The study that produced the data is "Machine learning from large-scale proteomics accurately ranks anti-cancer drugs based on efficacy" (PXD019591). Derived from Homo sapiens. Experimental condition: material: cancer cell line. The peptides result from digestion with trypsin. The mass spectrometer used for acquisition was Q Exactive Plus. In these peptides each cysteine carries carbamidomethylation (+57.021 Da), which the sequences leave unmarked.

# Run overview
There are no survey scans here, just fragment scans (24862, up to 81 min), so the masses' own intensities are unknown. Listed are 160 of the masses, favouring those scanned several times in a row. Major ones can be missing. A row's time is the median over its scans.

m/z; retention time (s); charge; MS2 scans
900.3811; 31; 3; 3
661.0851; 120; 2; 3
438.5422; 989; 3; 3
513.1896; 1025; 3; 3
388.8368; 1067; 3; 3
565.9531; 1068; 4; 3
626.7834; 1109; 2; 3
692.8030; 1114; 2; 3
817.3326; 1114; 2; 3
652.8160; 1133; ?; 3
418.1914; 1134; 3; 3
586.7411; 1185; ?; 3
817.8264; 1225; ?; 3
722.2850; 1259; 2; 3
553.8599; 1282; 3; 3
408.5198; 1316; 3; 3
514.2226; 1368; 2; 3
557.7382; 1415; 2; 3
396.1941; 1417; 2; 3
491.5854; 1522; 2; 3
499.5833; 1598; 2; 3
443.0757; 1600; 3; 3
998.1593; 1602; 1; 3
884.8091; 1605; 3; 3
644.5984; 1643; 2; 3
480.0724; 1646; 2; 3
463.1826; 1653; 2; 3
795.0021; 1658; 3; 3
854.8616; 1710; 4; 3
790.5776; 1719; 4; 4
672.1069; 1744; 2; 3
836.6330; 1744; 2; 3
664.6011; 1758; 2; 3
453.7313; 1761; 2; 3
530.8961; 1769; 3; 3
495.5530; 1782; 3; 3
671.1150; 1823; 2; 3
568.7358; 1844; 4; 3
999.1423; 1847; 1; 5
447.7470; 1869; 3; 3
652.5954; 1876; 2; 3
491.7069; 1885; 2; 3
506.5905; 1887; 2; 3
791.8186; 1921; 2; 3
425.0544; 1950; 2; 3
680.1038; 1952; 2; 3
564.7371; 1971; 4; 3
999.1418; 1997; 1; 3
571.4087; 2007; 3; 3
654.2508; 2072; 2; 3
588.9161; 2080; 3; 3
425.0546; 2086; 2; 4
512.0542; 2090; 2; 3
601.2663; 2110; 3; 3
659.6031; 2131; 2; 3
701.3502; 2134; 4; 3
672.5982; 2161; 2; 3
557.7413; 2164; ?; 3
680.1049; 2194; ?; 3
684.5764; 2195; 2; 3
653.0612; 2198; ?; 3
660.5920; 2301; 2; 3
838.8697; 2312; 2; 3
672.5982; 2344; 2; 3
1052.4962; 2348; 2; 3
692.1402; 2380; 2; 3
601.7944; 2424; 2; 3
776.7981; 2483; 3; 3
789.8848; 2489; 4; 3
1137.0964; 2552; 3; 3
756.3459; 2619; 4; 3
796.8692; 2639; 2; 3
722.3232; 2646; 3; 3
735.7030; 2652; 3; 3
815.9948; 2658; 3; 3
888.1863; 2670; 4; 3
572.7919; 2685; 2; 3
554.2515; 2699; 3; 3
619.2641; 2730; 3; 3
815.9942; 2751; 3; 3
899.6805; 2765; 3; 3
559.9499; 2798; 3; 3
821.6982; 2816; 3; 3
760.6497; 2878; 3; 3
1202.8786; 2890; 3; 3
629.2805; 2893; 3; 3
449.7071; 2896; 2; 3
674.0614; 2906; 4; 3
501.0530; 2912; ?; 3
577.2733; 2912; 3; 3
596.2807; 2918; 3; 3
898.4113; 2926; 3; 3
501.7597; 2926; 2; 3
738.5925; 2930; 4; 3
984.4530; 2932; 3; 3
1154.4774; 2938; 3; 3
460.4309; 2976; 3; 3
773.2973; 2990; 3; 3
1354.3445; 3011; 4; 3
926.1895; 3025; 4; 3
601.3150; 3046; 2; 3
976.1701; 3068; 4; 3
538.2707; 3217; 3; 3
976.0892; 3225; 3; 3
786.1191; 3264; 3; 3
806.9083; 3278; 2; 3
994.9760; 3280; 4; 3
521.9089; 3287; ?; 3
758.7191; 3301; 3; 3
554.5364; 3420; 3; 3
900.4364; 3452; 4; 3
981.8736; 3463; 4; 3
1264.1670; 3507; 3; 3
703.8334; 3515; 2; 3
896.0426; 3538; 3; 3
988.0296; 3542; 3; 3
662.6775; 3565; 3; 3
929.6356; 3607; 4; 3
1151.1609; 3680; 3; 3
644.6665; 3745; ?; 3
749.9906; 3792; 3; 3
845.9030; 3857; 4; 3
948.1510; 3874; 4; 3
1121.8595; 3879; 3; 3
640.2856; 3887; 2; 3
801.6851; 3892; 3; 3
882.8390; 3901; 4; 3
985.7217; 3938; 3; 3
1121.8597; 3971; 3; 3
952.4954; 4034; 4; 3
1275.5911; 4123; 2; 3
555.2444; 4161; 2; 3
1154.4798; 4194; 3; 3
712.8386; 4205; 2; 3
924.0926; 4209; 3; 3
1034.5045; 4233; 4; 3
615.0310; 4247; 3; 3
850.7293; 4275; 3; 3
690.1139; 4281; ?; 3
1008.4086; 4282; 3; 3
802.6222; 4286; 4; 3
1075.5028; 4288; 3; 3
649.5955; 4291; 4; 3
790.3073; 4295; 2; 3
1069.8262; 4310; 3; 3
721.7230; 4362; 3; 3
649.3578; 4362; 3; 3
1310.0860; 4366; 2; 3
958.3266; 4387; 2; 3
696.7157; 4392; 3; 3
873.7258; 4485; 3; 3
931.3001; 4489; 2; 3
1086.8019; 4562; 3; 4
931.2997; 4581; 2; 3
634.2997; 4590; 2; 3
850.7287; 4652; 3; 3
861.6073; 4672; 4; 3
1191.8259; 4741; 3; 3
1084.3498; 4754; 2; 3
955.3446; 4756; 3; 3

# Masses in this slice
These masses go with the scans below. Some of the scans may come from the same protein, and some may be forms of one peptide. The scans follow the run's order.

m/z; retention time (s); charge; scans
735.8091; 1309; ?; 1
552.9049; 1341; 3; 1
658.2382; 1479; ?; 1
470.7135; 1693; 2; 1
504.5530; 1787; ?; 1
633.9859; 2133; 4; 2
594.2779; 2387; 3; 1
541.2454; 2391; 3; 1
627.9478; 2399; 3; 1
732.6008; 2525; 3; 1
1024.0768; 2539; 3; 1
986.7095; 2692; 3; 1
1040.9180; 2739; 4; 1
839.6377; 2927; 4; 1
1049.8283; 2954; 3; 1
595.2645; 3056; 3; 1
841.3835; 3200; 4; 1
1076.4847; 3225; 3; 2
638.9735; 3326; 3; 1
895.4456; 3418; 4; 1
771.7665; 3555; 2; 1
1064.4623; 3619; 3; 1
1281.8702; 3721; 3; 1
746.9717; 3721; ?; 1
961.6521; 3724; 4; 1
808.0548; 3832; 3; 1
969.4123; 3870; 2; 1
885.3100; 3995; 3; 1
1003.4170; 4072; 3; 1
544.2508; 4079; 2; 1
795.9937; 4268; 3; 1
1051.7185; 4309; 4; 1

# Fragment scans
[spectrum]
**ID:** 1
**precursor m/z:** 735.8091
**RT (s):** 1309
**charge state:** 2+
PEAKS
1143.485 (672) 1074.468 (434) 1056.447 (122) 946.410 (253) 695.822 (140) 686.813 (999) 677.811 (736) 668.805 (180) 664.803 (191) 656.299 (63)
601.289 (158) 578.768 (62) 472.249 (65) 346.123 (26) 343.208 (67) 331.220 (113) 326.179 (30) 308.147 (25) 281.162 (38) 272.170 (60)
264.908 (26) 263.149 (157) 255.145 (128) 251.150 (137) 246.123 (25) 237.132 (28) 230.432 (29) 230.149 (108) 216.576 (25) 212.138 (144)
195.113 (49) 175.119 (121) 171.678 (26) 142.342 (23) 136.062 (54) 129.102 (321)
Interpreted peaks: y1 at 175.119, b2-H2O at 212.138, b2 at 230.149, y2-NH3 at 255.145, y2 at 272.170, y3-NH3 at 326.179, y3 at 343.208, internal-SEE at 346.123, y4 at 472.249, y5 at 601.289, parent-H3PO4²⁺ at 686.813, y8 at 946.410, y9-H2O at 1056.447, y9 at 1074.468, y10-H3PO4 at 1143.485
Call: KTS[Phospho]QSEEEEAPR
Posterior probability: 90%
Not ruled out: KTSQS[Phospho]EEEEAPR (confidence 5%)
The peaks do not settle the modification site.
Source protein: [F-actin]-monooxygenase MICAL3 (MICAL3, Q7RTP6)

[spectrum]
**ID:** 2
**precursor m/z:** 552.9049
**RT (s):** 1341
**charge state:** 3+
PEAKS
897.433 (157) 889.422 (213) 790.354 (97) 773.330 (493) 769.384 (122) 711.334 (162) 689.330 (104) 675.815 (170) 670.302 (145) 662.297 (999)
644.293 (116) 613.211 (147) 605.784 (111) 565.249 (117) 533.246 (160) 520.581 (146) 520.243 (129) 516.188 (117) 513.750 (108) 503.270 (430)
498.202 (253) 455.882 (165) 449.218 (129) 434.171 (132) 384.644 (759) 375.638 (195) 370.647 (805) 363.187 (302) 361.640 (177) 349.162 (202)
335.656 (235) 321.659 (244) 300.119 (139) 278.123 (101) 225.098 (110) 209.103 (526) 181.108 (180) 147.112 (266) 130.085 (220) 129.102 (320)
Interpreted peaks: y1-H2O at 129.102, y1-NH3 at 130.085, y1 at 147.112, a2 at 181.108, b2 at 209.103, internal-SH at 225.098, b3-H3PO4 at 278.123, internal-PSD at 300.119, b7-H3PO4²⁺ at 335.656, b4-H3PO4 at 349.162, y3 at 363.187, b7-H2O²⁺ at 375.638, b7²⁺ at 384.644, b8²⁺ at 434.171, b9-H3PO4²⁺ at 449.218, b9²⁺ at 498.202, y9²⁺ at 513.750, parent-H3PO4³⁺ at 520.243, parent-H3PO4³⁺ isotope at 520.581, b6-H3PO4 at 533.246, y5 at 565.249, y11²⁺ at 605.784, b6-H2O at 613.211, y6-H2O at 644.293, y6 at 662.297, b7-H3PO4 at 670.302, y13-H3PO4²⁺ at 675.815, y14-H3PO4²⁺ at 711.334, b8-H3PO4 at 769.384, y7-NH3 at 773.330, y7 at 790.354, y8 at 889.422, b9-H3PO4 at 897.433
Call: HAS[Phospho]APSHVQPSDSEK
Posterior probability: 99%
Source protein: TBC1 domain family member 4 (TBC1D4, O60343)

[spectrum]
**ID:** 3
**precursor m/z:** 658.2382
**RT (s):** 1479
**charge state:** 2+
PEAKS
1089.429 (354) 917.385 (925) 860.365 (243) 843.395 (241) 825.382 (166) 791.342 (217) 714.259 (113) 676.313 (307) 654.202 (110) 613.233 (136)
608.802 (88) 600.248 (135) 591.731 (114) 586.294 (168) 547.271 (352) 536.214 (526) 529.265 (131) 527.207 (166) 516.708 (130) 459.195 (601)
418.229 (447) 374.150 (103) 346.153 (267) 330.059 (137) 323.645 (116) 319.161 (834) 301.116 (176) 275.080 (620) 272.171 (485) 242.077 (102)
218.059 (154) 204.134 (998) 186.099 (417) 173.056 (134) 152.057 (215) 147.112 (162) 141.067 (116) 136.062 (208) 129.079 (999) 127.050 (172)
Interpreted peaks: y1 at 147.112, internal-GD at 173.056, y2 at 204.134, b4 at 301.116, y3 at 319.161, y4 at 418.229, y9-H3PO4²⁺ at 459.195, y10-H3PO4²⁺ at 516.708, y5-H2O at 529.265, y5 at 547.271, y6 at 676.313, y7 at 791.342, y8-H3PO4 at 860.365, y9-H3PO4 at 917.385, y11-H3PO4 at 1089.429
Call: GAGDGS[Phospho]DEEVDGK
Posterior probability: 99%
Source protein: Myosin-9 (MYH9, P35579)

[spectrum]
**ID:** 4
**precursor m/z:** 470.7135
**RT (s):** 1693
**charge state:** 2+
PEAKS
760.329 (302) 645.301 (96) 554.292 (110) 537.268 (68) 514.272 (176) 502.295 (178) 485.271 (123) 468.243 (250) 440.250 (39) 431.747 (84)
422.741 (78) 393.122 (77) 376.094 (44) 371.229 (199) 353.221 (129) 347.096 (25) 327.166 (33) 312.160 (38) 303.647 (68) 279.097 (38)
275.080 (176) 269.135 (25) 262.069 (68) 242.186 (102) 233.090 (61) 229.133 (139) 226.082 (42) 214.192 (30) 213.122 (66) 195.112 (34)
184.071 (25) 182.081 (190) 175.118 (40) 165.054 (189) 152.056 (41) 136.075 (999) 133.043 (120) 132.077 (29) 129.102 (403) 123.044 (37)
Interpreted peaks: immonium C(cam) at 133.043, immonium Y at 136.075, y1 at 182.081, a2 at 214.192, b2 at 242.186, internal-NC at 275.080, y2-NH3 at 279.097, b3-H2O at 353.221, b3 at 371.229, b4-NH3 at 468.243, b4 at 485.271, b5 at 645.301
Call: KLENCNY
Posterior probability: 90%
Not ruled out: KIENCNY (confidence 5%)
The sequence fits with Ile and with Leu.
Source protein: Plastin-2 (LCP1, P13796) (or a close relative)

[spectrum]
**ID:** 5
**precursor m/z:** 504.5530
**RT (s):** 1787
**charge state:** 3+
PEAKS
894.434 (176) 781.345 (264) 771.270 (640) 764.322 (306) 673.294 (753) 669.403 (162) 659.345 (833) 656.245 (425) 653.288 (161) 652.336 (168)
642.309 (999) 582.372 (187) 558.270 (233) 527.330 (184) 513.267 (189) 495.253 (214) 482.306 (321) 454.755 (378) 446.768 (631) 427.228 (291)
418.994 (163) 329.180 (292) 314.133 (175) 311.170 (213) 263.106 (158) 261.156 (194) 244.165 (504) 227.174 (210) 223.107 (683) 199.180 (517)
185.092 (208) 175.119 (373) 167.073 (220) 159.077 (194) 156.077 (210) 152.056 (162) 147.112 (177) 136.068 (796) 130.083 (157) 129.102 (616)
Interpreted peaks: y1-H2O at 129.102, y1 at 147.112, y2 at 244.165, y4²⁺ at 263.106, b3-H2O at 311.170, internal-EPS at 314.133, b3 at 329.180, y4-H3PO4 at 427.228, b5-H2O at 495.253, b5 at 513.267, y5-H3PO4 at 558.270, b6 at 642.309, y5 at 656.245, y6-H3PO4 at 673.294, y6 at 771.270
Call: KAEPSEVDMNS[Phospho]PK
Posterior probability: 99%
Source protein: Nucleolar RNA helicase 2 (DDX21, Q9NR30)

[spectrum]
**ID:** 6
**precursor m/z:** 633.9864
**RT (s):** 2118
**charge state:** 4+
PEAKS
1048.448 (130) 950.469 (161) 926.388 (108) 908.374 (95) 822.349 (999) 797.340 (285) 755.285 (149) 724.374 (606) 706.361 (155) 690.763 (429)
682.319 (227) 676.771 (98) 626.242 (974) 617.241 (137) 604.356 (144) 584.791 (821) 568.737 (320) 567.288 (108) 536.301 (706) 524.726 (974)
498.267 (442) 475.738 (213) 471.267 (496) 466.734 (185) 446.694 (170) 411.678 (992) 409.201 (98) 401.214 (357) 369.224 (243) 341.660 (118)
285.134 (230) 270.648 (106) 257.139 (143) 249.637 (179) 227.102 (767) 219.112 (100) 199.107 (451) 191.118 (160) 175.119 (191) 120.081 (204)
Interpreted peaks: immonium F at 120.081, y1 at 175.119, y4²⁺ at 249.637, a2 at 257.139, b2 at 285.134, y6-H3PO4²⁺ at 341.660, y3 at 401.214, b7²⁺ at 446.694, y4 at 498.267, y5-H3PO4 at 567.288, b10-H2O²⁺ at 617.241, b10²⁺ at 626.242, y6-H3PO4 at 682.319, b11²⁺ at 690.763, b12²⁺ at 755.285, y7-H3PO4 at 797.340, y8-H3PO4 at 926.388
Call: HFFHHADEDDEEEDDS[Phospho]PPER
Posterior probability: 99%
Source protein: Inositol hexakisphosphate and diphosphoinositol-pentakisphosphate kinase 2 (PPIP5K2, O43314)

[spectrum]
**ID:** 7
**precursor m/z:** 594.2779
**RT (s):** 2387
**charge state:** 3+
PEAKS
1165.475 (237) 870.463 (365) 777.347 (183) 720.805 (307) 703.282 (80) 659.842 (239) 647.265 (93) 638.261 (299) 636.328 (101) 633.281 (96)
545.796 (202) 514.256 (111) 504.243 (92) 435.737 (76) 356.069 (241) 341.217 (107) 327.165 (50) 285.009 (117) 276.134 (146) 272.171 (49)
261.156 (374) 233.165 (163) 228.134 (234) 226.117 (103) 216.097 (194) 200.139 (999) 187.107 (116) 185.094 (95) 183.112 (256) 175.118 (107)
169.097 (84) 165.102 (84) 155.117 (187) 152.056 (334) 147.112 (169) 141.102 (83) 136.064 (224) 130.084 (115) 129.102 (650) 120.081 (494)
Interpreted peaks: immonium F at 120.081, y1-H2O at 129.102, y1-NH3 at 130.084, y1 at 147.112, a2 at 200.139, b2 at 228.134, y2 at 261.156, internal-FQ at 276.134, b3 at 341.217, y4 at 504.243, y5 at 633.281, y10-H2O²⁺ at 638.261, y10²⁺ at 647.265, y11²⁺ at 720.805, y12²⁺ at 777.347, y9 at 1165.475
Call: NLLFQDCEKEQDNK
Posterior probability: 99%
Source protein: Cytoskeleton-associated protein 2 (CKAP2, Q8WWK9)

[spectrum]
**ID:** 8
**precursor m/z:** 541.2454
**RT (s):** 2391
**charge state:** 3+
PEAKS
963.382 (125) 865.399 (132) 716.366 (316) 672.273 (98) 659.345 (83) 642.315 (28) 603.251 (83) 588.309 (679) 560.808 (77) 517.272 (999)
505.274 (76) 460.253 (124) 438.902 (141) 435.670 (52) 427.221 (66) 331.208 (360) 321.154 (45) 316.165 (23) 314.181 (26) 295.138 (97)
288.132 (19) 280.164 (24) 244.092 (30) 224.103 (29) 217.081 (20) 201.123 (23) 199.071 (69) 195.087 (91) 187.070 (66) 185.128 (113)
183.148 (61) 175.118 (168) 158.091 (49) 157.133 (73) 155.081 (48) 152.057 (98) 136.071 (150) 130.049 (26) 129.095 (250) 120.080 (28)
Interpreted peaks: internal-PG at 155.081, y1-NH3 at 158.091, y1 at 175.118, internal-EG at 187.070, internal-SE-H2O at 199.071, internal-LS at 201.123, internal-SE at 217.081, internal-GEG at 244.092, b4-H3PO4 at 295.138, y3-NH3 at 314.181, y3 at 331.208, y4 at 460.253, b6-H3PO4 at 505.274, y5 at 517.272, y6 at 588.309, b6 at 603.251, y7-NH3 at 642.315, y7 at 659.345, b7-H2O at 672.273, y8 at 716.366, b10-H3PO4 at 865.399, b10 at 963.382
Call: APGS[Phospho]PLSSEGAAGEGVR
Posterior probability: 98%
Source protein: CapZ-interacting protein (RCSD1, Q6JBY9)

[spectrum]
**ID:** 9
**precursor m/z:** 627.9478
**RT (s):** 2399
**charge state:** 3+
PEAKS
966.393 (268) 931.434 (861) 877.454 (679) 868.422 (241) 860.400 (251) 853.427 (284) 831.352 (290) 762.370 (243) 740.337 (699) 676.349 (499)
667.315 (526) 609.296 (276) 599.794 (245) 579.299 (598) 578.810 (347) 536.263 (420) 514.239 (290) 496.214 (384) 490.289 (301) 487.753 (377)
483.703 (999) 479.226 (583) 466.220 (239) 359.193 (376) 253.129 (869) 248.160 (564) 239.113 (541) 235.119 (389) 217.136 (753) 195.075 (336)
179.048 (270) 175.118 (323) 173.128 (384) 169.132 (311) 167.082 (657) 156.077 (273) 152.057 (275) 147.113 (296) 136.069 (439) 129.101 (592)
Interpreted peaks: y1-H2O at 129.101, y1 at 147.113, a2 at 217.136, y2 at 248.160, y3-H2O at 359.193, y9-H3PO4²⁺ at 466.220, y4 at 490.289, internal-THQE at 496.214, y6 at 676.349, b6 at 740.337, b7 at 853.427, y8-H3PO4 at 860.400, y9-H3PO4 at 931.434
Call: MLTHQELAS[Phospho]DGEIETK
Posterior probability: 90%
Source protein: Kinesin-like protein KIF23 (KIF23, Q02241)

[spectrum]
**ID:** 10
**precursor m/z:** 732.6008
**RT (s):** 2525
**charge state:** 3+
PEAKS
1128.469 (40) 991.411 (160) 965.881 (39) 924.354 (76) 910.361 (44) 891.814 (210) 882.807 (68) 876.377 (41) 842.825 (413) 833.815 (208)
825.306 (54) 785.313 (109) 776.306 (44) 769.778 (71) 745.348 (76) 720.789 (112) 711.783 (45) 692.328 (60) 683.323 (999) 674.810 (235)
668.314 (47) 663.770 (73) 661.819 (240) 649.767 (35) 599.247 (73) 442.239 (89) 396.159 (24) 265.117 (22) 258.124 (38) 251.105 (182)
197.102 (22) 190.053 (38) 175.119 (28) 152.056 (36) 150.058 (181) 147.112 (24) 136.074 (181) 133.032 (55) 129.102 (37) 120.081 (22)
Interpreted peaks: immonium Y at 136.074, y1 at 150.058, b2-NH3 at 197.102, y2 at 251.105, internal-YT at 265.117, y3-H2O at 396.159, b4 at 442.239, b11-H3PO4²⁺ at 599.247, b12-H3PO4²⁺ at 663.770, b13-H3PO4²⁺ at 720.789, b7 at 745.348, b13²⁺ at 769.778, b14-H3PO4²⁺ at 785.313, b15-H3PO4²⁺ at 842.825, b8 at 876.377, b15-H2O²⁺ at 882.807, b15²⁺ at 891.814, b16-H3PO4²⁺ at 924.354, b9 at 991.411, b10 at 1128.469
Call: GRLDSSEMDHS[Phospho]ENEDYTM
Posterior probability: 99%
Source protein: Sister chromatid cohesion protein PDS5 homolog B (PDS5B, Q9NTI5)

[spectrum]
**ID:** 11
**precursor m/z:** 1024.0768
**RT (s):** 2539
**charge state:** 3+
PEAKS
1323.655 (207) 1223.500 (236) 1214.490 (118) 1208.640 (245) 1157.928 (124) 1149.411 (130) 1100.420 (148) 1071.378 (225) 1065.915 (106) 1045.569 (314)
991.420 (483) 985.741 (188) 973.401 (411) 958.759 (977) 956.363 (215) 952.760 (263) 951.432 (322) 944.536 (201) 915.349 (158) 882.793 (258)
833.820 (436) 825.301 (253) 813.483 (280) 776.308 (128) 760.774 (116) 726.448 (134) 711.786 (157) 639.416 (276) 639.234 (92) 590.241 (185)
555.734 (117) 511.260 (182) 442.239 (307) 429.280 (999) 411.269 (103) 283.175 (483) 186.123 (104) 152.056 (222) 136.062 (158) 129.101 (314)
Interpreted peaks: y1-H2O at 129.101, internal-GK at 186.123, internal-PGK at 283.175, y4-H2O at 411.269, y4 at 429.280, b4 at 442.239, b5-H3PO4 at 511.260, b10-H3PO4²⁺ at 555.734, b11-H3PO4²⁺ at 639.234, y6 at 639.416, y7 at 726.448, b13-H3PO4²⁺ at 760.774, y8 at 813.483, b7 at 825.301, y17-H3PO4²⁺ at 951.432, b9-H3PO4 at 973.401, parent-H3PO4³⁺ at 991.420, y10 at 1045.569, b9 at 1071.378, y11 at 1208.640, y12 at 1323.655
Call: GRLDS[Phospho]SEMDHS[Phospho]ENEDYTMSSPLPGKK
Posterior probability: 75%
Not ruled out: GRLDSS[Phospho]EMDHS[Phospho]ENEDYTMSSPLPGKK (confidence 20%)
The peaks do not settle the modification site.
Source protein: Sister chromatid cohesion protein PDS5 homolog B (PDS5B, Q9NTI5)

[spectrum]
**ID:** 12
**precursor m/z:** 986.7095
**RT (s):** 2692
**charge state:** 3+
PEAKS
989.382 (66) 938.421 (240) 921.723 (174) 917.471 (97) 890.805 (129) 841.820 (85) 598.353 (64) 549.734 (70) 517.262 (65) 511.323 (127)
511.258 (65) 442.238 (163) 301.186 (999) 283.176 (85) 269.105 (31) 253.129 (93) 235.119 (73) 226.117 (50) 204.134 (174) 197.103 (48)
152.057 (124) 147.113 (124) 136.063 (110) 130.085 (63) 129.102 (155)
Interpreted peaks: y1-H2O at 129.102, y1-NH3 at 130.085, y1 at 147.113, b2-NH3 at 197.103, y2 at 204.134, y3-H2O at 283.176, y3 at 301.186, b4 at 442.238, b5-H3PO4 at 511.258, y5 at 511.323, y6 at 598.353, b15-H3PO4²⁺ at 890.805, y9 at 917.471
Call: GRLDS[Phospho]SEM[Oxidation]DHS[Phospho]ENEDYTMSSPLPGK
Posterior probability: 40%
Not ruled out: GRLDSS[Phospho]EM[Oxidation]DHS[Phospho]ENEDYTMSSPLPGK (confidence 20%); GRLDS[Phospho]S[Phospho]EM[Oxidation]DHSENEDYTMSSPLPGK (confidence 20%); something else (confidence 20%)
The peaks do not settle the modification site.
Source protein: Sister chromatid cohesion protein PDS5 homolog B (PDS5B, Q9NTI5)

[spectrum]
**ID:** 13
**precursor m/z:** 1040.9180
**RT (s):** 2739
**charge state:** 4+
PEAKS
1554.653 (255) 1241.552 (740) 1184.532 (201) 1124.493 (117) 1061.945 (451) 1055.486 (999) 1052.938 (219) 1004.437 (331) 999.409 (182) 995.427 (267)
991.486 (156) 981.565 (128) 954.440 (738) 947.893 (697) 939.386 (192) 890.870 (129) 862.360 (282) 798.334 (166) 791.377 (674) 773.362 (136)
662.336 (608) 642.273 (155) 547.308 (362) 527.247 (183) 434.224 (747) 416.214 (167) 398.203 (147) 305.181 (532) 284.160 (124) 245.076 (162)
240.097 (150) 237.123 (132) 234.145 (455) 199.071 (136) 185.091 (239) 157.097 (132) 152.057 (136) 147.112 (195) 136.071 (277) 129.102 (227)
Interpreted peaks: y1-H2O at 129.102, y1 at 147.112, a2 at 157.097, b2 at 185.091, y2 at 234.145, internal-ED at 245.076, b3 at 284.160, y3 at 305.181, b4 at 398.203, y4-H2O at 416.214, y4 at 434.224, b5 at 527.247, y5 at 547.308, b6 at 642.273, y6 at 662.336, y7-H2O at 773.362, y7 at 791.377, b15²⁺ at 798.334, b17²⁺ at 862.360, b18²⁺ at 890.870, b19-NH3²⁺ at 939.386, b19²⁺ at 947.893, y8 at 954.440, b20-H2O²⁺ at 995.427, b9 at 999.409, b20²⁺ at 1004.437, b21-H2O²⁺ at 1052.938, y9 at 1055.486, b21²⁺ at 1061.945, y10 at 1184.532, y11 at 1241.552, y14-H3PO4 at 1554.653
Call: SPVNEDNQDGVTHSDGAGNLDEEQDS[Phospho]EGETYEDIEASK
Posterior probability: 99%
Source protein: FYN-binding protein 1 (FYB1, O15117)

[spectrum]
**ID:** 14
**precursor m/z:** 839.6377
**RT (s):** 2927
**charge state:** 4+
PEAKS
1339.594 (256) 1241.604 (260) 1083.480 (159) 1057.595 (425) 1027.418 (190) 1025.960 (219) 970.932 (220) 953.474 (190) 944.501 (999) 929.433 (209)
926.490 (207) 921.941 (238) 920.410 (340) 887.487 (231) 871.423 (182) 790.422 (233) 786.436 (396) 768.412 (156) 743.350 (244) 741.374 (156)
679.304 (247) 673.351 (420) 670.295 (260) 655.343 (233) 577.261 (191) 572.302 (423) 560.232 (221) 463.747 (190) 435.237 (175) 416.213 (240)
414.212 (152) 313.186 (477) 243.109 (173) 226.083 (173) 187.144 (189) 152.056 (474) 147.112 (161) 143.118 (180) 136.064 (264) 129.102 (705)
Interpreted peaks: y1-H2O at 129.102, y1 at 147.112, internal-NQ at 243.109, internal-KPS at 313.186, b4 at 416.213, b9-H2O²⁺ at 435.237, b10-H2O²⁺ at 463.747, b6 at 572.302, b7-H2O at 655.343, b7 at 673.351, y12-H3PO4²⁺ at 679.304, b8-H2O at 768.412, b8 at 786.436, b9 at 887.487, b10-H2O at 926.490, b10 at 944.501, b11 at 1057.595
Call: KATDGVTLTGINQTGDQSLPS[Phospho]KPSSVS[Phospho]SYEK
Posterior probability: 15%
Not ruled out: KATDGVTLTGINQTGDQSLPS[Phospho]KPSSVSS[Phospho]YEK (confidence 15%); KATDGVTLTGINQTGDQSLPSKPSS[Phospho]VSS[Phospho]YEK (confidence 10%); KATDGVTLTGINQTGDQSLPSKPSS[Phospho]VS[Phospho]SYEK (confidence 10%); something else (confidence 50%)
The peaks do not settle the modification site.
Source protein: Isoform 2 of Protein kinase C and casein kinase substrate in neurons protein 2 (PACSIN2, Q9UNF0-2), if the peptide is right

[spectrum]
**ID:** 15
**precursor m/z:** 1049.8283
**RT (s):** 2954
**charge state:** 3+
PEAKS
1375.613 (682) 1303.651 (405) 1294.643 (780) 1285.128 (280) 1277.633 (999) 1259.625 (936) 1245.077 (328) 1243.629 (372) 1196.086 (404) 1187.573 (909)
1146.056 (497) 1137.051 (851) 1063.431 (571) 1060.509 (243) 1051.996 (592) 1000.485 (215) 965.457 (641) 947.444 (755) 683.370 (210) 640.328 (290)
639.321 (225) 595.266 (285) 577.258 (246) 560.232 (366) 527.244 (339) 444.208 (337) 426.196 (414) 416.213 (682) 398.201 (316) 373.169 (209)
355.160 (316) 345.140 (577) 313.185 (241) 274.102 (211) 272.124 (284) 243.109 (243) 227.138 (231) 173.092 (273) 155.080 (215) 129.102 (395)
Interpreted peaks: y1-H2O at 129.102, b2-H2O at 155.080, b2 at 173.092, internal-DGV at 272.124, internal-TDG at 274.102, internal-PSK at 313.185, b4 at 345.140, internal-TDGV at 373.169, a5 at 416.213, b5-H2O at 426.196, b5 at 444.208, b6-H2O at 527.244, y5-H3PO4 at 595.266, y12-H3PO4²⁺ at 639.321, b7-H2O at 640.328, y9-H3PO4 at 965.457, y9 at 1063.431, y22-H3PO4²⁺ at 1146.056, y12-H3PO4 at 1277.633, y25-H3PO4²⁺ at 1303.651, y12 at 1375.613
Call: ATDGVTLTGINQTGDQSLPSKPSSVS[Phospho]SYEK
Posterior probability: 30%
Not ruled out: ATDGVTLTGINQTGDQSLPSKPSSVSS[Phospho]YEK (confidence 20%); something else (confidence 50%)
The peaks do not settle the modification site.
Source protein: Isoform 2 of Protein kinase C and casein kinase substrate in neurons protein 2 (PACSIN2, Q9UNF0-2), if the peptide is right

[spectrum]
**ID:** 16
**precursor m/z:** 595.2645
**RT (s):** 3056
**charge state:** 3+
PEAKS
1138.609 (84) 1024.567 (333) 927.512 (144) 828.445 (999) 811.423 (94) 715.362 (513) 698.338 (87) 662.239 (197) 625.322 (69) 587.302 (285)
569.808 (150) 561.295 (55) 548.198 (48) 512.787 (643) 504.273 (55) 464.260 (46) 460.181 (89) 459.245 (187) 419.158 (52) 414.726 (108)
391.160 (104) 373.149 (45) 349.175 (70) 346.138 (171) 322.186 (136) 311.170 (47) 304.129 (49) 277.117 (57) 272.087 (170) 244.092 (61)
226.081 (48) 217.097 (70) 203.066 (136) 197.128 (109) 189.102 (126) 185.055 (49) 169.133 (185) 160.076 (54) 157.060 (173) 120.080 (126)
Interpreted peaks: immonium F at 120.080, internal-PV-CO at 169.133, b2-H2O at 185.055, internal-PV at 197.128, b2 at 203.066, internal-EN-H2O at 226.081, internal-EN at 244.092, b3-H3PO4 at 272.087, internal-FE at 277.117, internal-NPV at 311.170, y2 at 322.186, internal-FEN-H2O at 373.149, internal-FEN at 391.160, y6²⁺ at 414.726, b4-H3PO4 at 419.158, y3 at 459.245, y7²⁺ at 464.260, y8-NH3²⁺ at 504.273, y8²⁺ at 512.787, b5-H3PO4 at 548.198, y9-NH3²⁺ at 561.295, y9²⁺ at 569.808, y4 at 587.302, y10-H2O²⁺ at 625.322, b6-H3PO4 at 662.239, y5-NH3 at 698.338, y5 at 715.362, y6-NH3 at 811.423, y6 at 828.445, y7 at 927.512, y8 at 1024.567, y9 at 1138.609
Call: SDS[Phospho]FENPVLQQHFR
Posterior probability: 85%
Not ruled out: S[Phospho]DSFENPVLQQHFR (confidence 15%)
The peaks do not settle the modification site.
Source protein: X-ray repair cross-complementing protein 6 (XRCC6, P12956)

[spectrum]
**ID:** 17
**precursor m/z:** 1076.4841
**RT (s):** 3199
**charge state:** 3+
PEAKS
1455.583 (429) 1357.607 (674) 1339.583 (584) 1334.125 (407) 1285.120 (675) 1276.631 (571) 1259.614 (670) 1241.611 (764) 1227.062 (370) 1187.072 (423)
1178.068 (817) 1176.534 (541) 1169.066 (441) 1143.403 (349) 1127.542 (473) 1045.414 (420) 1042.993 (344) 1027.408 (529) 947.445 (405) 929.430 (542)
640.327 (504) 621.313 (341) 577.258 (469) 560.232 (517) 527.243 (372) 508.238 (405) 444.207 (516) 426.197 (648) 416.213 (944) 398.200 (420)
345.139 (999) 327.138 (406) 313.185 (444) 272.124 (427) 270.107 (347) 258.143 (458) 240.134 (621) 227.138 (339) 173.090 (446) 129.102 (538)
Interpreted peaks: y1-H2O at 129.102, b2 at 173.090, y2-H2O at 258.143, b3-H2O at 270.107, internal-DGV at 272.124, internal-PSK at 313.185, b4 at 345.139, a5 at 416.213, b5-H2O at 426.197, b5 at 444.207, y4-H3PO4 at 508.238, b6-H2O at 527.243, b7-H2O at 640.327, y17-H3PO4²⁺ at 929.430, y9-H3PO4 at 1045.414, y9 at 1143.403, b25-NH3²⁺ at 1259.614, y12-H3PO4 at 1357.607, y12 at 1455.583
Call: ATDGVTLTGINQTGDQSLPSKPSS[Phospho]VSS[Phospho]YEK
Posterior probability: 25%
Not ruled out: ATDGVTLTGINQTGDQSLPSKPS[Phospho]SVSS[Phospho]YEK (confidence 10%); ATDGVTLTGINQTGDQSLPSKPSSVS[Phospho]S[Phospho]YEK (confidence 10%); something else (confidence 55%)
The peaks do not settle the modification site.
Source protein: Isoform 2 of Protein kinase C and casein kinase substrate in neurons protein 2 (PACSIN2, Q9UNF0-2), if the peptide is right

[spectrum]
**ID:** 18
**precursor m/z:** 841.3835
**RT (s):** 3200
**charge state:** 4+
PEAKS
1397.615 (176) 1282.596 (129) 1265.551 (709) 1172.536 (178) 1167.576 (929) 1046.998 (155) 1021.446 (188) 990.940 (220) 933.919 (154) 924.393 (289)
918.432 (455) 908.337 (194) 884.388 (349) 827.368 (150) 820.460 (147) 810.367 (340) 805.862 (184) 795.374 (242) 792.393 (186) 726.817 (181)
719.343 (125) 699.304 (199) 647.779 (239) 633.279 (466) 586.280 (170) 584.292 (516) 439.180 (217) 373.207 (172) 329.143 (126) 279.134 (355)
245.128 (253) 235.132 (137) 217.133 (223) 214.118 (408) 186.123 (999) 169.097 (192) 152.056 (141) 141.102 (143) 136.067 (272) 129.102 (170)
Interpreted peaks: y1-H2O at 129.102, internal-AP-CO at 141.102, internal-AP at 169.097, a2 at 186.123, b2 at 214.118, internal-PF-CO at 217.133, internal-PF at 245.128, b3 at 329.143, y3 at 373.207, internal-PPED at 439.180, y11-H3PO4²⁺ at 584.292, y6-H3PO4 at 586.280, y11²⁺ at 633.279, b15²⁺ at 805.862, y8-H3PO4 at 810.367, y8 at 908.337, b19-H2O²⁺ at 990.940, y9 at 1021.446, y20-H3PO4²⁺ at 1046.998, y11-H3PO4 at 1167.576, b11 at 1172.536, y11 at 1265.551
Call: NVDSLSAPHNHPPEDPFGSVPFISHSGS[Phospho]PEK
Posterior probability: 70%
Not ruled out: NVDSLSAPHNHPPEDPFGSVPFISHS[Phospho]GSPEK (confidence 15%); something else (confidence 15%)
The peaks do not settle the modification site.
Source protein: BMP-2-inducible protein kinase (BMP2K, Q9NSY1)

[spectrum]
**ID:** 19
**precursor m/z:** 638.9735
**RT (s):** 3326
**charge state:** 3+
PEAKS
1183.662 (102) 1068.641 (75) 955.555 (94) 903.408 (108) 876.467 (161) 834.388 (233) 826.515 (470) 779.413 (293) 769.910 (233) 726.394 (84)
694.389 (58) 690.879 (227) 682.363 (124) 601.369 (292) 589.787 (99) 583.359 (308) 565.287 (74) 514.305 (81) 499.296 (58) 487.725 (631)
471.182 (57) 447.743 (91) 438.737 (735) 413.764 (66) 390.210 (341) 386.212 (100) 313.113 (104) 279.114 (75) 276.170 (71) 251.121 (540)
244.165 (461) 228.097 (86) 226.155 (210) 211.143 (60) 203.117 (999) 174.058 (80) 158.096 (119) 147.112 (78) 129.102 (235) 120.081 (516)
Interpreted peaks: immonium F at 120.081, y1-H2O at 129.102, y1 at 147.112, y2-H2O at 226.155, y2 at 244.165, a2 at 251.121, b2 at 279.114, y7²⁺ at 413.764, internal-PKPLF at 583.359, y5 at 601.369, y12-H3PO4²⁺ at 690.879, y13-H3PO4²⁺ at 726.394, y14-H3PO4²⁺ at 769.910, y7 at 826.515, y8 at 955.555, y9 at 1068.641, y10 at 1183.662
Call: FMSAS[Phospho]QDLEPKPLFPK
Posterior probability: 98%
Source protein: FYN-binding protein 1 (FYB1, O15117)

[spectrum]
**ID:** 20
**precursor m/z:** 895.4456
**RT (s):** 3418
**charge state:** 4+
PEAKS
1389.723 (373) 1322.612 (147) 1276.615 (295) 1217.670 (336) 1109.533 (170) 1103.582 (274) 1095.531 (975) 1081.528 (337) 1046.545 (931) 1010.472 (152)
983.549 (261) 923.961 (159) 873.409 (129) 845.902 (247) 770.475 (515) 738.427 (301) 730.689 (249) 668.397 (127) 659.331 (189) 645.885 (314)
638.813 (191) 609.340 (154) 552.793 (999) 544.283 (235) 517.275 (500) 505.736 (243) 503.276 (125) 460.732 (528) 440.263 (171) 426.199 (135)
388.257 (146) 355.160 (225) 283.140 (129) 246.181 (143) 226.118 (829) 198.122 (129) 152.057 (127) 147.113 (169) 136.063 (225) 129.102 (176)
Interpreted peaks: y1-H2O at 129.102, y1 at 147.113, internal-PQ-CO at 198.122, internal-PQ at 226.118, y2 at 246.181, internal-PQE at 355.160, y4 at 388.257, internal-PQEA at 426.199, y9-NH3²⁺ at 460.732, b12²⁺ at 638.813, y13²⁺ at 659.331, y21³⁺ at 730.689, y8 at 770.475, y11-H3PO4 at 983.549, y21-H3PO4²⁺ at 1046.545, y11 at 1081.528, y21²⁺ at 1095.531, b12 at 1276.615
Call: GDPQQQSITHIAIPQEAYNAVHVSGS[Phospho]PTALAAVK
Posterior probability: 45%
Not ruled out: GDPQQQSITHIAIPQEAYNAVHVS[Phospho]GSPTALAAVK (confidence 15%); something else (confidence 40%)
The peaks do not settle the modification site.
Source protein: Transcriptional regulator QRICH1 (QRICH1, Q2TAL8), if the peptide is right

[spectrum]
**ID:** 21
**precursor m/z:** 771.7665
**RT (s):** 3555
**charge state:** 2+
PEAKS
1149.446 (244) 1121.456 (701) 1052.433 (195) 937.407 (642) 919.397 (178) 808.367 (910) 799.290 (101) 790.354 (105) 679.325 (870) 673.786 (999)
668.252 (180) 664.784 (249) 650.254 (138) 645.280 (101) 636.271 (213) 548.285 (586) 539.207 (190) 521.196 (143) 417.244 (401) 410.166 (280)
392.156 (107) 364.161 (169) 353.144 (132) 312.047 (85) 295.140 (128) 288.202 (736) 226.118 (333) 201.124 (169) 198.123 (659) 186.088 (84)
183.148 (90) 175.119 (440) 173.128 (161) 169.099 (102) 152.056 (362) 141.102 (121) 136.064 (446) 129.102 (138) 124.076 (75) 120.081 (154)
Interpreted peaks: y1 at 175.119, b3-H3PO4 at 226.118, y2 at 288.202, y3 at 417.244, y4 at 548.285, y5 at 679.325, y6-H2O at 790.354, y6 at 808.367, y7-H2O at 919.397, y7 at 937.407, y8 at 1052.433, y9-H3PO4 at 1121.456
Call: GS[Phospho]VS[Phospho]DEEMMELR
Posterior probability: 99%
Source protein: Plastin-2 (LCP1, P13796)

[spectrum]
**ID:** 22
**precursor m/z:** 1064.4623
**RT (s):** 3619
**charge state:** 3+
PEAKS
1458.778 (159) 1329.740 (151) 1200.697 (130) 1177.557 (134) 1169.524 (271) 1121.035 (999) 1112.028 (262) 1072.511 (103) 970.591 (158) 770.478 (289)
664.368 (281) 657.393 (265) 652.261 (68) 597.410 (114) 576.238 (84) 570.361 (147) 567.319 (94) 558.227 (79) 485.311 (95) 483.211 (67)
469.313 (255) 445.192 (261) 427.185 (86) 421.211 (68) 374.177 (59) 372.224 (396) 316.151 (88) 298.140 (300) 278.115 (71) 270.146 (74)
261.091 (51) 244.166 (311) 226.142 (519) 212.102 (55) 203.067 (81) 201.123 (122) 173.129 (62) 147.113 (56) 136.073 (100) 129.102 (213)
Interpreted peaks: y1-H2O at 129.102, y1 at 147.113, internal-SL-CO at 173.129, internal-SL at 201.123, b2 at 203.067, internal-NP at 212.102, y2 at 244.166, internal-EM at 261.091, internal-YN at 278.115, b3-H2O at 298.140, b3 at 316.151, internal-LEM at 374.177, b4-H2O at 427.185, b4 at 445.192, y4 at 469.313, b5-H2O at 558.227, y5 at 570.361, b5 at 576.238, y6 at 657.393, y7 at 770.478, y9 at 970.591, y20-H3PO4²⁺ at 1072.511, y21-H3PO4²⁺ at 1121.035, y11 at 1200.697, y12 at 1329.740, y13 at 1458.778
Call: DSLEMYNPS[Phospho]DSGPEMEETESILSTPKPK
Posterior probability: 55%
Not ruled out: DSLEMYNPSDS[Phospho]GPEMEETESILSTPKPK (confidence 45%)
The peaks do not settle the modification site.
Source protein: Phosphofurin acidic cluster sorting protein 1 (PACS1, Q6VY07)

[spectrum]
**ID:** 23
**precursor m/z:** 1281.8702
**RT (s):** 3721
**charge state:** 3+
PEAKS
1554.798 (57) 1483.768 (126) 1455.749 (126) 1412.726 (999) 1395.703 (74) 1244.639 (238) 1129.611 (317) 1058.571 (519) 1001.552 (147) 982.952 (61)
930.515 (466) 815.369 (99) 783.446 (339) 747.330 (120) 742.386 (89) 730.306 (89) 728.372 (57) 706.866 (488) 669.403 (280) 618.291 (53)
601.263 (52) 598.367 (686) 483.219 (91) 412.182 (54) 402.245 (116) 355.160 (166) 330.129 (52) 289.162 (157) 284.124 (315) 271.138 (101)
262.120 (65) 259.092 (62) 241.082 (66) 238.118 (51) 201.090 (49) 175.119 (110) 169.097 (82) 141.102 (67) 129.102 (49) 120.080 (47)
Interpreted peaks: immonium F at 120.080, a2 at 129.102, internal-AP-CO at 141.102, internal-AP at 169.097, y1 at 175.119, internal-EE-H2O at 241.082, internal-EE at 259.092, internal-NF at 262.120, b3 at 271.138, internal-PAD at 284.124, y2 at 289.162, internal-AEE at 330.129, internal-APAD at 355.160, y3 at 402.245, internal-PADAG at 412.182, internal-PADAGA at 483.219, y5 at 598.367, b6-NH3 at 601.263, b6 at 618.291, y6 at 669.403, y14²⁺ at 706.866, b7-NH3 at 730.306, y15²⁺ at 742.386, b7 at 747.330, y7 at 783.446, y8 at 930.515, y9 at 1001.552, y10 at 1058.571, y11 at 1129.611, y12 at 1244.639, y14-NH3 at 1395.703, y14 at 1412.726, y15 at 1483.768, y16 at 1554.798
Call: GVNFAEEPMQS[Phospho]DSEDGEEEEAAPADAGAFNAPVINR
Posterior probability: 50%
Not ruled out: GVNFAEEPMQSDS[Phospho]EDGEEEEAAPADAGAFNAPVINR (confidence 40%)
The peaks do not settle the modification site.
Source protein: cAMP-dependent protein kinase type II-beta regulatory subunit (PRKAR2B, P31323)

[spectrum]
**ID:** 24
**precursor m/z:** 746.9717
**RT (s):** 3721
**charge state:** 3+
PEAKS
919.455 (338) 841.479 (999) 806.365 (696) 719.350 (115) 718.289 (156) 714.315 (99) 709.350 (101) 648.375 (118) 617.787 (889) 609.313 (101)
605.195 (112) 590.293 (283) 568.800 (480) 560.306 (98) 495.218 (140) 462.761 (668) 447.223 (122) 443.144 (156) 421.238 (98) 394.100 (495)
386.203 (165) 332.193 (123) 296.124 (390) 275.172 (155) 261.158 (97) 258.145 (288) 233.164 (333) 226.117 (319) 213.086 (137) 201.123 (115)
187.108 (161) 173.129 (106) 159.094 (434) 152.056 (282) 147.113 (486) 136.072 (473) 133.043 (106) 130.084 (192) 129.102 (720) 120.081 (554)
Interpreted peaks: y1-H2O at 129.102, y1-NH3 at 130.084, immonium C(cam) at 133.043, y1 at 147.113, immonium W at 159.094, y2-NH3 at 258.145, y2 at 275.172, y3-H2O at 386.203, y4 at 590.293, b6-H2O at 605.195, parent-H3PO4³⁺ at 714.315, b7-H2O at 718.289, y6 at 806.365, y7 at 919.455
Call: SNSCSSISVAS[Phospho]CISEWEQK
Posterior probability: 50%
Not ruled out: S[Phospho]NSCSSISVASCISEWEQK (confidence 15%); SNSCSSIS[Phospho]VASCISEWEQK (confidence 5%); SNSCS[Phospho]SISVASCISEWEQK (confidence 5%); something else (confidence 25%)
The peaks do not settle the modification site.
Source protein: Kinesin-like protein KIF23 (KIF23, Q02241), if the peptide is right

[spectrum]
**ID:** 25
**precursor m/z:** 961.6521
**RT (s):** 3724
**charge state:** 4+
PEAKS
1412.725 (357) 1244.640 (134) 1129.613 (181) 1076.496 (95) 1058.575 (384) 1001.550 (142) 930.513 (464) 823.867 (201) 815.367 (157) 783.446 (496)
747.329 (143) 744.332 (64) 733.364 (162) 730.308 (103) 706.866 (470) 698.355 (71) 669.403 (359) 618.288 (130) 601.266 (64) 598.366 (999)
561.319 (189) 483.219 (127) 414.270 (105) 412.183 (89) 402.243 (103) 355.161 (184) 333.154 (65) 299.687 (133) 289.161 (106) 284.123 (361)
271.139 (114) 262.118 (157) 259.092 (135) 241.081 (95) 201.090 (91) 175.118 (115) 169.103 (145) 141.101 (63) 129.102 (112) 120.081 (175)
Interpreted peaks: immonium F at 120.081, a2 at 129.102, y1 at 175.118, internal-EE-H2O at 241.081, internal-EE at 259.092, internal-NF at 262.118, b3 at 271.139, internal-PAD at 284.123, y2 at 289.161, y5²⁺ at 299.687, internal-NFA at 333.154, internal-APAD at 355.161, y3 at 402.243, internal-PADAG at 412.183, internal-PADAGA at 483.219, y5 at 598.366, b6-NH3 at 601.266, b6 at 618.288, y6 at 669.403, y14-NH3²⁺ at 698.355, y14²⁺ at 706.866, b7-NH3 at 730.308, b7 at 747.329, y7 at 783.446, y8 at 930.513, y9 at 1001.550, y10 at 1058.575, y11 at 1129.613, y12 at 1244.640, y14 at 1412.725
Call: GVNFAEEPMQS[Phospho]DSEDGEEEEAAPADAGAFNAPVINR
Posterior probability: 45%
Not ruled out: GVNFAEEPMQSDS[Phospho]EDGEEEEAAPADAGAFNAPVINR (confidence 45%)
The peaks do not settle the modification site.
Source protein: cAMP-dependent protein kinase type II-beta regulatory subunit (PRKAR2B, P31323)

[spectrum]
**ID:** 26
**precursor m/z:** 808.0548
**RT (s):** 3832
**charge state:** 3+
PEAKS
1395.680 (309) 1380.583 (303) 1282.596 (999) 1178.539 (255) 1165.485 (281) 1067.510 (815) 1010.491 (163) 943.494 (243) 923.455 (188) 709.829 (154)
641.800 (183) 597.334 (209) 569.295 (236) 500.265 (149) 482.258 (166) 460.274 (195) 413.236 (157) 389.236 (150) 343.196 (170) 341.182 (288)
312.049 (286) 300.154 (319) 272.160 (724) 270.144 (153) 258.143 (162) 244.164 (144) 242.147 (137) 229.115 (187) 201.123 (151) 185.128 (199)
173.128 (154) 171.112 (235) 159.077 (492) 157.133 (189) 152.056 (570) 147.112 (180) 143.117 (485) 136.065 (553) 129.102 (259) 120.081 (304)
Interpreted peaks: y1-H2O at 129.102, internal-GI-CO at 143.117, y1 at 147.112, internal-IA-CO at 157.133, b2 at 159.077, internal-GI at 171.112, internal-SI-CO at 173.128, internal-IA at 185.128, internal-SI at 201.123, internal-LD at 229.115, internal-GIA at 242.147, a3 at 244.164, y2-H2O at 258.143, b3 at 272.160, internal-LDA at 300.154, b4 at 343.196, y3 at 389.236, internal-ILDA at 413.236, y4 at 460.274, y5 at 597.334, y12-H3PO4²⁺ at 641.800, y8-H3PO4 at 923.455, y9-H3PO4 at 1010.491, y10-H3PO4 at 1067.510, y10 at 1165.485, y12-H3PO4 at 1282.596, y12 at 1380.583, y13-H3PO4 at 1395.680
Call: TGIASSILDAISQGSES[Phospho]QHALEK
Posterior probability: 70%
Not ruled out: TGIASSILDAISQGS[Phospho]ESQHALEK (confidence 25%)
The peaks do not settle the modification site.
Source protein: Ribonucleoprotein PTB-binding 2 (RAVER2, Q9HCJ3)

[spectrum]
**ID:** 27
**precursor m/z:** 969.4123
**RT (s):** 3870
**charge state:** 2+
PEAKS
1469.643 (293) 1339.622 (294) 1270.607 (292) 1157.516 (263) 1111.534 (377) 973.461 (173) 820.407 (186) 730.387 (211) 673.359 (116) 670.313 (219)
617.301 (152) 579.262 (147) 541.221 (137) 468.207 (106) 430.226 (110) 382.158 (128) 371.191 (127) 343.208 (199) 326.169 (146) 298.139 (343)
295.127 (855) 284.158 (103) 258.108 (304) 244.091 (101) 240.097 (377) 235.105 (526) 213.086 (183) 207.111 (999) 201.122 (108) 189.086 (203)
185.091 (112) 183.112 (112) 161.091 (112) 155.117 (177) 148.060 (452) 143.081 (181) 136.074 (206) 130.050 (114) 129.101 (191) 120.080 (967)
Interpreted peaks: immonium F at 120.080, y1-H2O at 130.050, y1 at 148.060, a2 at 161.091, b2 at 189.086, b3-H3PO4 at 258.108, y2 at 295.127, internal-PDL at 326.169, b4-H3PO4 at 371.191, y3 at 382.158, internal-PHPDLL at 673.359, y7 at 820.407, y10 at 1111.534, y13 at 1469.643
Call: TSS[Phospho]LDNEGPHPDLLSFE
Posterior probability: 90%
Not ruled out: TS[Phospho]SLDNEGPHPDLLSFE (confidence 5%)
The peaks do not settle the modification site.
Source protein: Uncharacterized protein C1orf226 (C1orf226, A1L170)

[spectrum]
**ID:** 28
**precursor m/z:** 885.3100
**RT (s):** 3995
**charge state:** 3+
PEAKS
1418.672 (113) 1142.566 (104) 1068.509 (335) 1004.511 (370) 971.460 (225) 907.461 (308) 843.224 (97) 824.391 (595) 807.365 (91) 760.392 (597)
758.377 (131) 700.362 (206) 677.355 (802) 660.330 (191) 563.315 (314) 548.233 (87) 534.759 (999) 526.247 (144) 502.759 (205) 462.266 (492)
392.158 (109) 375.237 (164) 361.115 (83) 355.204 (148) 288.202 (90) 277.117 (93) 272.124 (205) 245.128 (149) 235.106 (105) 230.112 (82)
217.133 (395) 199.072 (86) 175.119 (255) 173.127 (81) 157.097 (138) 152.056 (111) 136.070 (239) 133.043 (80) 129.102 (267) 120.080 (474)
Interpreted peaks: immonium F at 120.080, a2 at 129.102, b2 at 157.097, y1 at 175.119, internal-PF-CO at 217.133, internal-PF at 245.128, b3 at 272.124, internal-FE at 277.117, y2 at 288.202, y3 at 375.237, y4 at 462.266, y9-CH4SO²⁺ at 502.759, y9-NH3²⁺ at 526.247, y9²⁺ at 534.759, b5 at 548.233, y5 at 563.315, y6-NH3 at 660.330, y6 at 677.355, y7-CH4SO at 760.392, y7-NH3 at 807.365, y7 at 824.391, y8-CH4SO at 907.461, y8 at 971.460, y9-CH4SO at 1004.511, y9 at 1068.509
Call: GVDFES[Phospho]S[Phospho]EDDDDDPFM[Oxidation]NTSSLR
Posterior probability: 99%
Source protein: Double-strand break repair protein MRE11 (MRE11, P49959)

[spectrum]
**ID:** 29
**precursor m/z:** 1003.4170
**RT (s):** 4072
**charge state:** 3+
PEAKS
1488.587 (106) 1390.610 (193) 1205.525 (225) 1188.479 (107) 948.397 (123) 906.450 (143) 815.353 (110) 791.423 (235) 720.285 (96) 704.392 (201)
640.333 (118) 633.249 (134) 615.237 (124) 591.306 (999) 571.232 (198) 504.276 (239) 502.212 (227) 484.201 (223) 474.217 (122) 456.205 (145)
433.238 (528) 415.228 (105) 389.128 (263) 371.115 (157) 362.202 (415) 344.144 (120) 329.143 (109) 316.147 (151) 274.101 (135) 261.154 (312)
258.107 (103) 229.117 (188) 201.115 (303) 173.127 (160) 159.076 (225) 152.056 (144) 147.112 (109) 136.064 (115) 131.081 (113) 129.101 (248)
Interpreted peaks: y1-H2O at 129.101, y2²⁺ at 131.081, y1 at 147.112, b2 at 159.076, internal-DL at 229.117, internal-EQ at 258.107, y2 at 261.154, b3 at 274.101, internal-SID at 316.147, internal-AEQ at 329.143, internal-DDL at 344.144, y3 at 362.202, b4-H2O at 371.115, b4 at 389.128, y4-H2O at 415.228, y4 at 433.238, a5 at 474.217, b5-H2O at 484.201, b5 at 502.212, y5 at 504.276, y6 at 591.306, b6-H2O at 615.237, b6 at 633.249, y7 at 704.392, b7 at 720.285, y8 at 791.423, b8-H2O at 815.353, y9 at 906.450, b9 at 948.397, y11 at 1188.479, y12-H3PO4 at 1205.525, y14-H3PO4 at 1390.610, y14 at 1488.587
Call: SADDLMSIDLAEQMANDS[Phospho]DDSISAATNK
Posterior probability: 99%
Source protein: Double-strand break repair protein MRE11 (MRE11, P49959)

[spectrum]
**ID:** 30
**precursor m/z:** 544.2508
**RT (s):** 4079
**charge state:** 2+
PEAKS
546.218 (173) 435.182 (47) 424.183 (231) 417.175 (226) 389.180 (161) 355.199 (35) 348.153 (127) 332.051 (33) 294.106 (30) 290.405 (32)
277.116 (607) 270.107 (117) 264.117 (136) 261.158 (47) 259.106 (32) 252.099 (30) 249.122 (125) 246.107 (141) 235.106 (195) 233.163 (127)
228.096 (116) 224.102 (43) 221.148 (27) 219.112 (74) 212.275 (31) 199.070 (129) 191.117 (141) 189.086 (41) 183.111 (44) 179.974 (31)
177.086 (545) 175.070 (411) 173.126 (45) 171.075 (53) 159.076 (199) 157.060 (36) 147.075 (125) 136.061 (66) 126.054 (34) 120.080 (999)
Interpreted peaks: none made
Call: unassigned

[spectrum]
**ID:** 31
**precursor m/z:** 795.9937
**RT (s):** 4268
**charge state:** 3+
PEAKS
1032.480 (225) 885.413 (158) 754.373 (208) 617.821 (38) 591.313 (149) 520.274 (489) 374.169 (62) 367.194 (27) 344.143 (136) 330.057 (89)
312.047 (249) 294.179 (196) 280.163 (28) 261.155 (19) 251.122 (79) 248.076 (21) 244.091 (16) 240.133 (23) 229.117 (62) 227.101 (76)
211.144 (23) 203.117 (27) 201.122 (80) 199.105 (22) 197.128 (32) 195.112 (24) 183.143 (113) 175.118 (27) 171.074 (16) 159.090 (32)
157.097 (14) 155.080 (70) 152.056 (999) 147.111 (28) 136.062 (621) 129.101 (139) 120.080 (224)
Interpreted peaks: immonium F at 120.080, y1-H2O at 129.101, y1 at 147.111, internal-PE-CO at 199.105, a2 at 201.122, internal-PI at 211.144, internal-PE at 227.101, b2 at 229.117, internal-QD at 244.091, y2 at 294.179, b3 at 344.143, internal-PEF at 374.169, y4 at 520.274, y5 at 591.313, y6 at 754.373, y7 at 885.413, y8 at 1032.480
Call: LDDMDGSQDS[Phospho]PIFMYAPEFK
Posterior probability: 80%
Not ruled out: LDDMDGS[Phospho]QDSPIFMYAPEFK (confidence 10%)
The peaks do not settle the modification site.
Source protein: Thioredoxin-interacting protein (TXNIP, Q9H3M7)

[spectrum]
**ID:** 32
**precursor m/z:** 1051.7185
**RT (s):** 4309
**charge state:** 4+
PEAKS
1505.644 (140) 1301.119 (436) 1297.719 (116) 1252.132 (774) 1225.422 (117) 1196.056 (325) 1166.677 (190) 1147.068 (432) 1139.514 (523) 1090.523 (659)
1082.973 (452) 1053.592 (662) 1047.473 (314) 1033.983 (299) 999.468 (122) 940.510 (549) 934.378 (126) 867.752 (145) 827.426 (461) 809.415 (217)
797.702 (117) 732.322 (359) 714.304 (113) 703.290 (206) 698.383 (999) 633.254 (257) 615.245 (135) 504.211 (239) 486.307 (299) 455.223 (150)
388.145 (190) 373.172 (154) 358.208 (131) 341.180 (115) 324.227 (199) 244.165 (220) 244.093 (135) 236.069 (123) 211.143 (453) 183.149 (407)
Interpreted peaks: internal-PI-CO at 183.149, internal-PI at 211.143, internal-QD at 244.093, y2 at 244.165, internal-PII at 324.227, y3-NH3 at 341.180, y3 at 358.208, internal-DTGV at 373.172, internal-GSQD at 388.145, internal-PDKN at 455.223, y4 at 486.307, b5 at 504.211, b6-H2O at 615.245, b6 at 633.254, y6 at 698.383, b7 at 732.322, y7-H2O at 809.415, y7 at 827.426, b9 at 934.378, y8 at 940.510, y17-H3PO4²⁺ at 999.468, b10 at 1047.473, y9 at 1053.592, y18-H3PO4²⁺ at 1082.973, y19-H3PO4²⁺ at 1139.514, y10 at 1166.677, y20-H3PO4²⁺ at 1196.056, y11 at 1297.719, y22-H3PO4²⁺ at 1301.119, b15 at 1505.644
Call: MDTGVEVSDIGSQDAPIILS[Phospho]DS[Phospho]EEEEMIILEPDKNPK
Posterior probability: 99%
Source protein: Exosome complex component RRP45 (EXOSC9, Q06265)

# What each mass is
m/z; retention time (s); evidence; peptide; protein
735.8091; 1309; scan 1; KTS[Phospho]QSEEEEAPR (site uncertain); MICAL3
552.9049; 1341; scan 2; HAS[Phospho]APSHVQPSDSEK; TBC1D4
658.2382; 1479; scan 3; GAGDGS[Phospho]DEEVDGK; MYH9
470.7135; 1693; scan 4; KLENCNY; LCP1 (or a close relative)
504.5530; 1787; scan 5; KAEPSEVDMNS[Phospho]PK; DDX21
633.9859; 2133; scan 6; HFFHHADEDDEEEDDS[Phospho]PPER; PPIP5K2
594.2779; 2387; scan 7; NLLFQDCEKEQDNK; CKAP2
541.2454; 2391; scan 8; APGS[Phospho]PLSSEGAAGEGVR; RCSD1
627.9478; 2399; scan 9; MLTHQELAS[Phospho]DGEIETK; KIF23
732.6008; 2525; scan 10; GRLDSSEMDHS[Phospho]ENEDYTM; PDS5B
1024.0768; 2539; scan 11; GRLDS[Phospho]SEMDHS[Phospho]ENEDYTMSSPLPGKK (site uncertain); PDS5B
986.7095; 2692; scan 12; GRLDS[Phospho]SEM[Oxidation]DHS[Phospho]ENEDYTMSSPLPGK (site uncertain); PDS5B
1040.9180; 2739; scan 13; SPVNEDNQDGVTHSDGAGNLDEEQDS[Phospho]EGETYEDIEASK; FYB1
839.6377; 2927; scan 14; KATDGVTLTGINQTGDQSLPS[Phospho]KPSSVS[Phospho]SYEK (only a guess); PACSIN2, if the peptide is right
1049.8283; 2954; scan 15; ATDGVTLTGINQTGDQSLPSKPSSVS[Phospho]SYEK (only a guess); PACSIN2, if the peptide is right
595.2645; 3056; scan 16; SDS[Phospho]FENPVLQQHFR (site uncertain); XRCC6
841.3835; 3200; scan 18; NVDSLSAPHNHPPEDPFGSVPFISHSGS[Phospho]PEK (site uncertain); BMP2K
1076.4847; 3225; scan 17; ATDGVTLTGINQTGDQSLPSKPSS[Phospho]VSS[Phospho]YEK (only a guess); PACSIN2, if the peptide is right
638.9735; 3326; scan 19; FMSAS[Phospho]QDLEPKPLFPK; FYB1
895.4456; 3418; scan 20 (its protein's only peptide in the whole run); GDPQQQSITHIAIPQEAYNAVHVSGS[Phospho]PTALAAVK (only a guess); QRICH1, if the peptide is right (rests on one peptide)
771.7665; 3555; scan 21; GS[Phospho]VS[Phospho]DEEMMELR; LCP1
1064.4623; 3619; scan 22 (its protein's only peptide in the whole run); DSLEMYNPS[Phospho]DSGPEMEETESILSTPKPK (site uncertain); PACS1 (rests on one peptide)
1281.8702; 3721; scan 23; GVNFAEEPMQS[Phospho]DSEDGEEEEAAPADAGAFNAPVINR (site uncertain); PRKAR2B
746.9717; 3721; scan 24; SNSCSSISVAS[Phospho]CISEWEQK (only a guess); KIF23, if the peptide is right
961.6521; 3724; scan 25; GVNFAEEPMQS[Phospho]DSEDGEEEEAAPADAGAFNAPVINR (site uncertain); PRKAR2B
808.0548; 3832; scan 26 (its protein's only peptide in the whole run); TGIASSILDAISQGSES[Phospho]QHALEK (site uncertain); RAVER2 (rests on one peptide)
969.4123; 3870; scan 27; TSS[Phospho]LDNEGPHPDLLSFE (site uncertain); C1orf226
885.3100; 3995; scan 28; GVDFES[Phospho]S[Phospho]EDDDDDPFM[Oxidation]NTSSLR; MRE11
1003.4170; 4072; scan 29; SADDLMSIDLAEQMANDS[Phospho]DDSISAATNK; MRE11
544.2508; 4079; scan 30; unlabelled; -
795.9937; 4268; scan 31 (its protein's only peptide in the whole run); LDDMDGSQDS[Phospho]PIFMYAPEFK (site uncertain); TXNIP (rests on one peptide)
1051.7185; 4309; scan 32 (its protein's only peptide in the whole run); MDTGVEVSDIGSQDAPIILS[Phospho]DS[Phospho]EEEEMIILEPDKNPK; EXOSC9 (rests on one peptide)

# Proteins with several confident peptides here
- Scans 4 and 21: 2 peptides of Plastin-2 (LCP1, P13796). These scans cover residues 4-15 and 456-462 of its 627 residues. 1 of the peptides could also come from a close relative.
- Scans 10, 11 and 12: 3 peptides of Sister chromatid cohesion protein PDS5 homolog B (PDS5B, Q9NTI5). These scans cover residues 1172-1197 of its 1447 residues.
- Scans 13 and 19: 2 peptides of FYN-binding protein 1 (FYB1, O15117). These scans cover residues 180-195 and 432-469 of its 783 residues.
- Scans 28 and 29: 2 peptides of Double-strand break repair protein MRE11 (MRE11, P49959). These scans cover residues 541-568 and 683-704 of its 708 residues.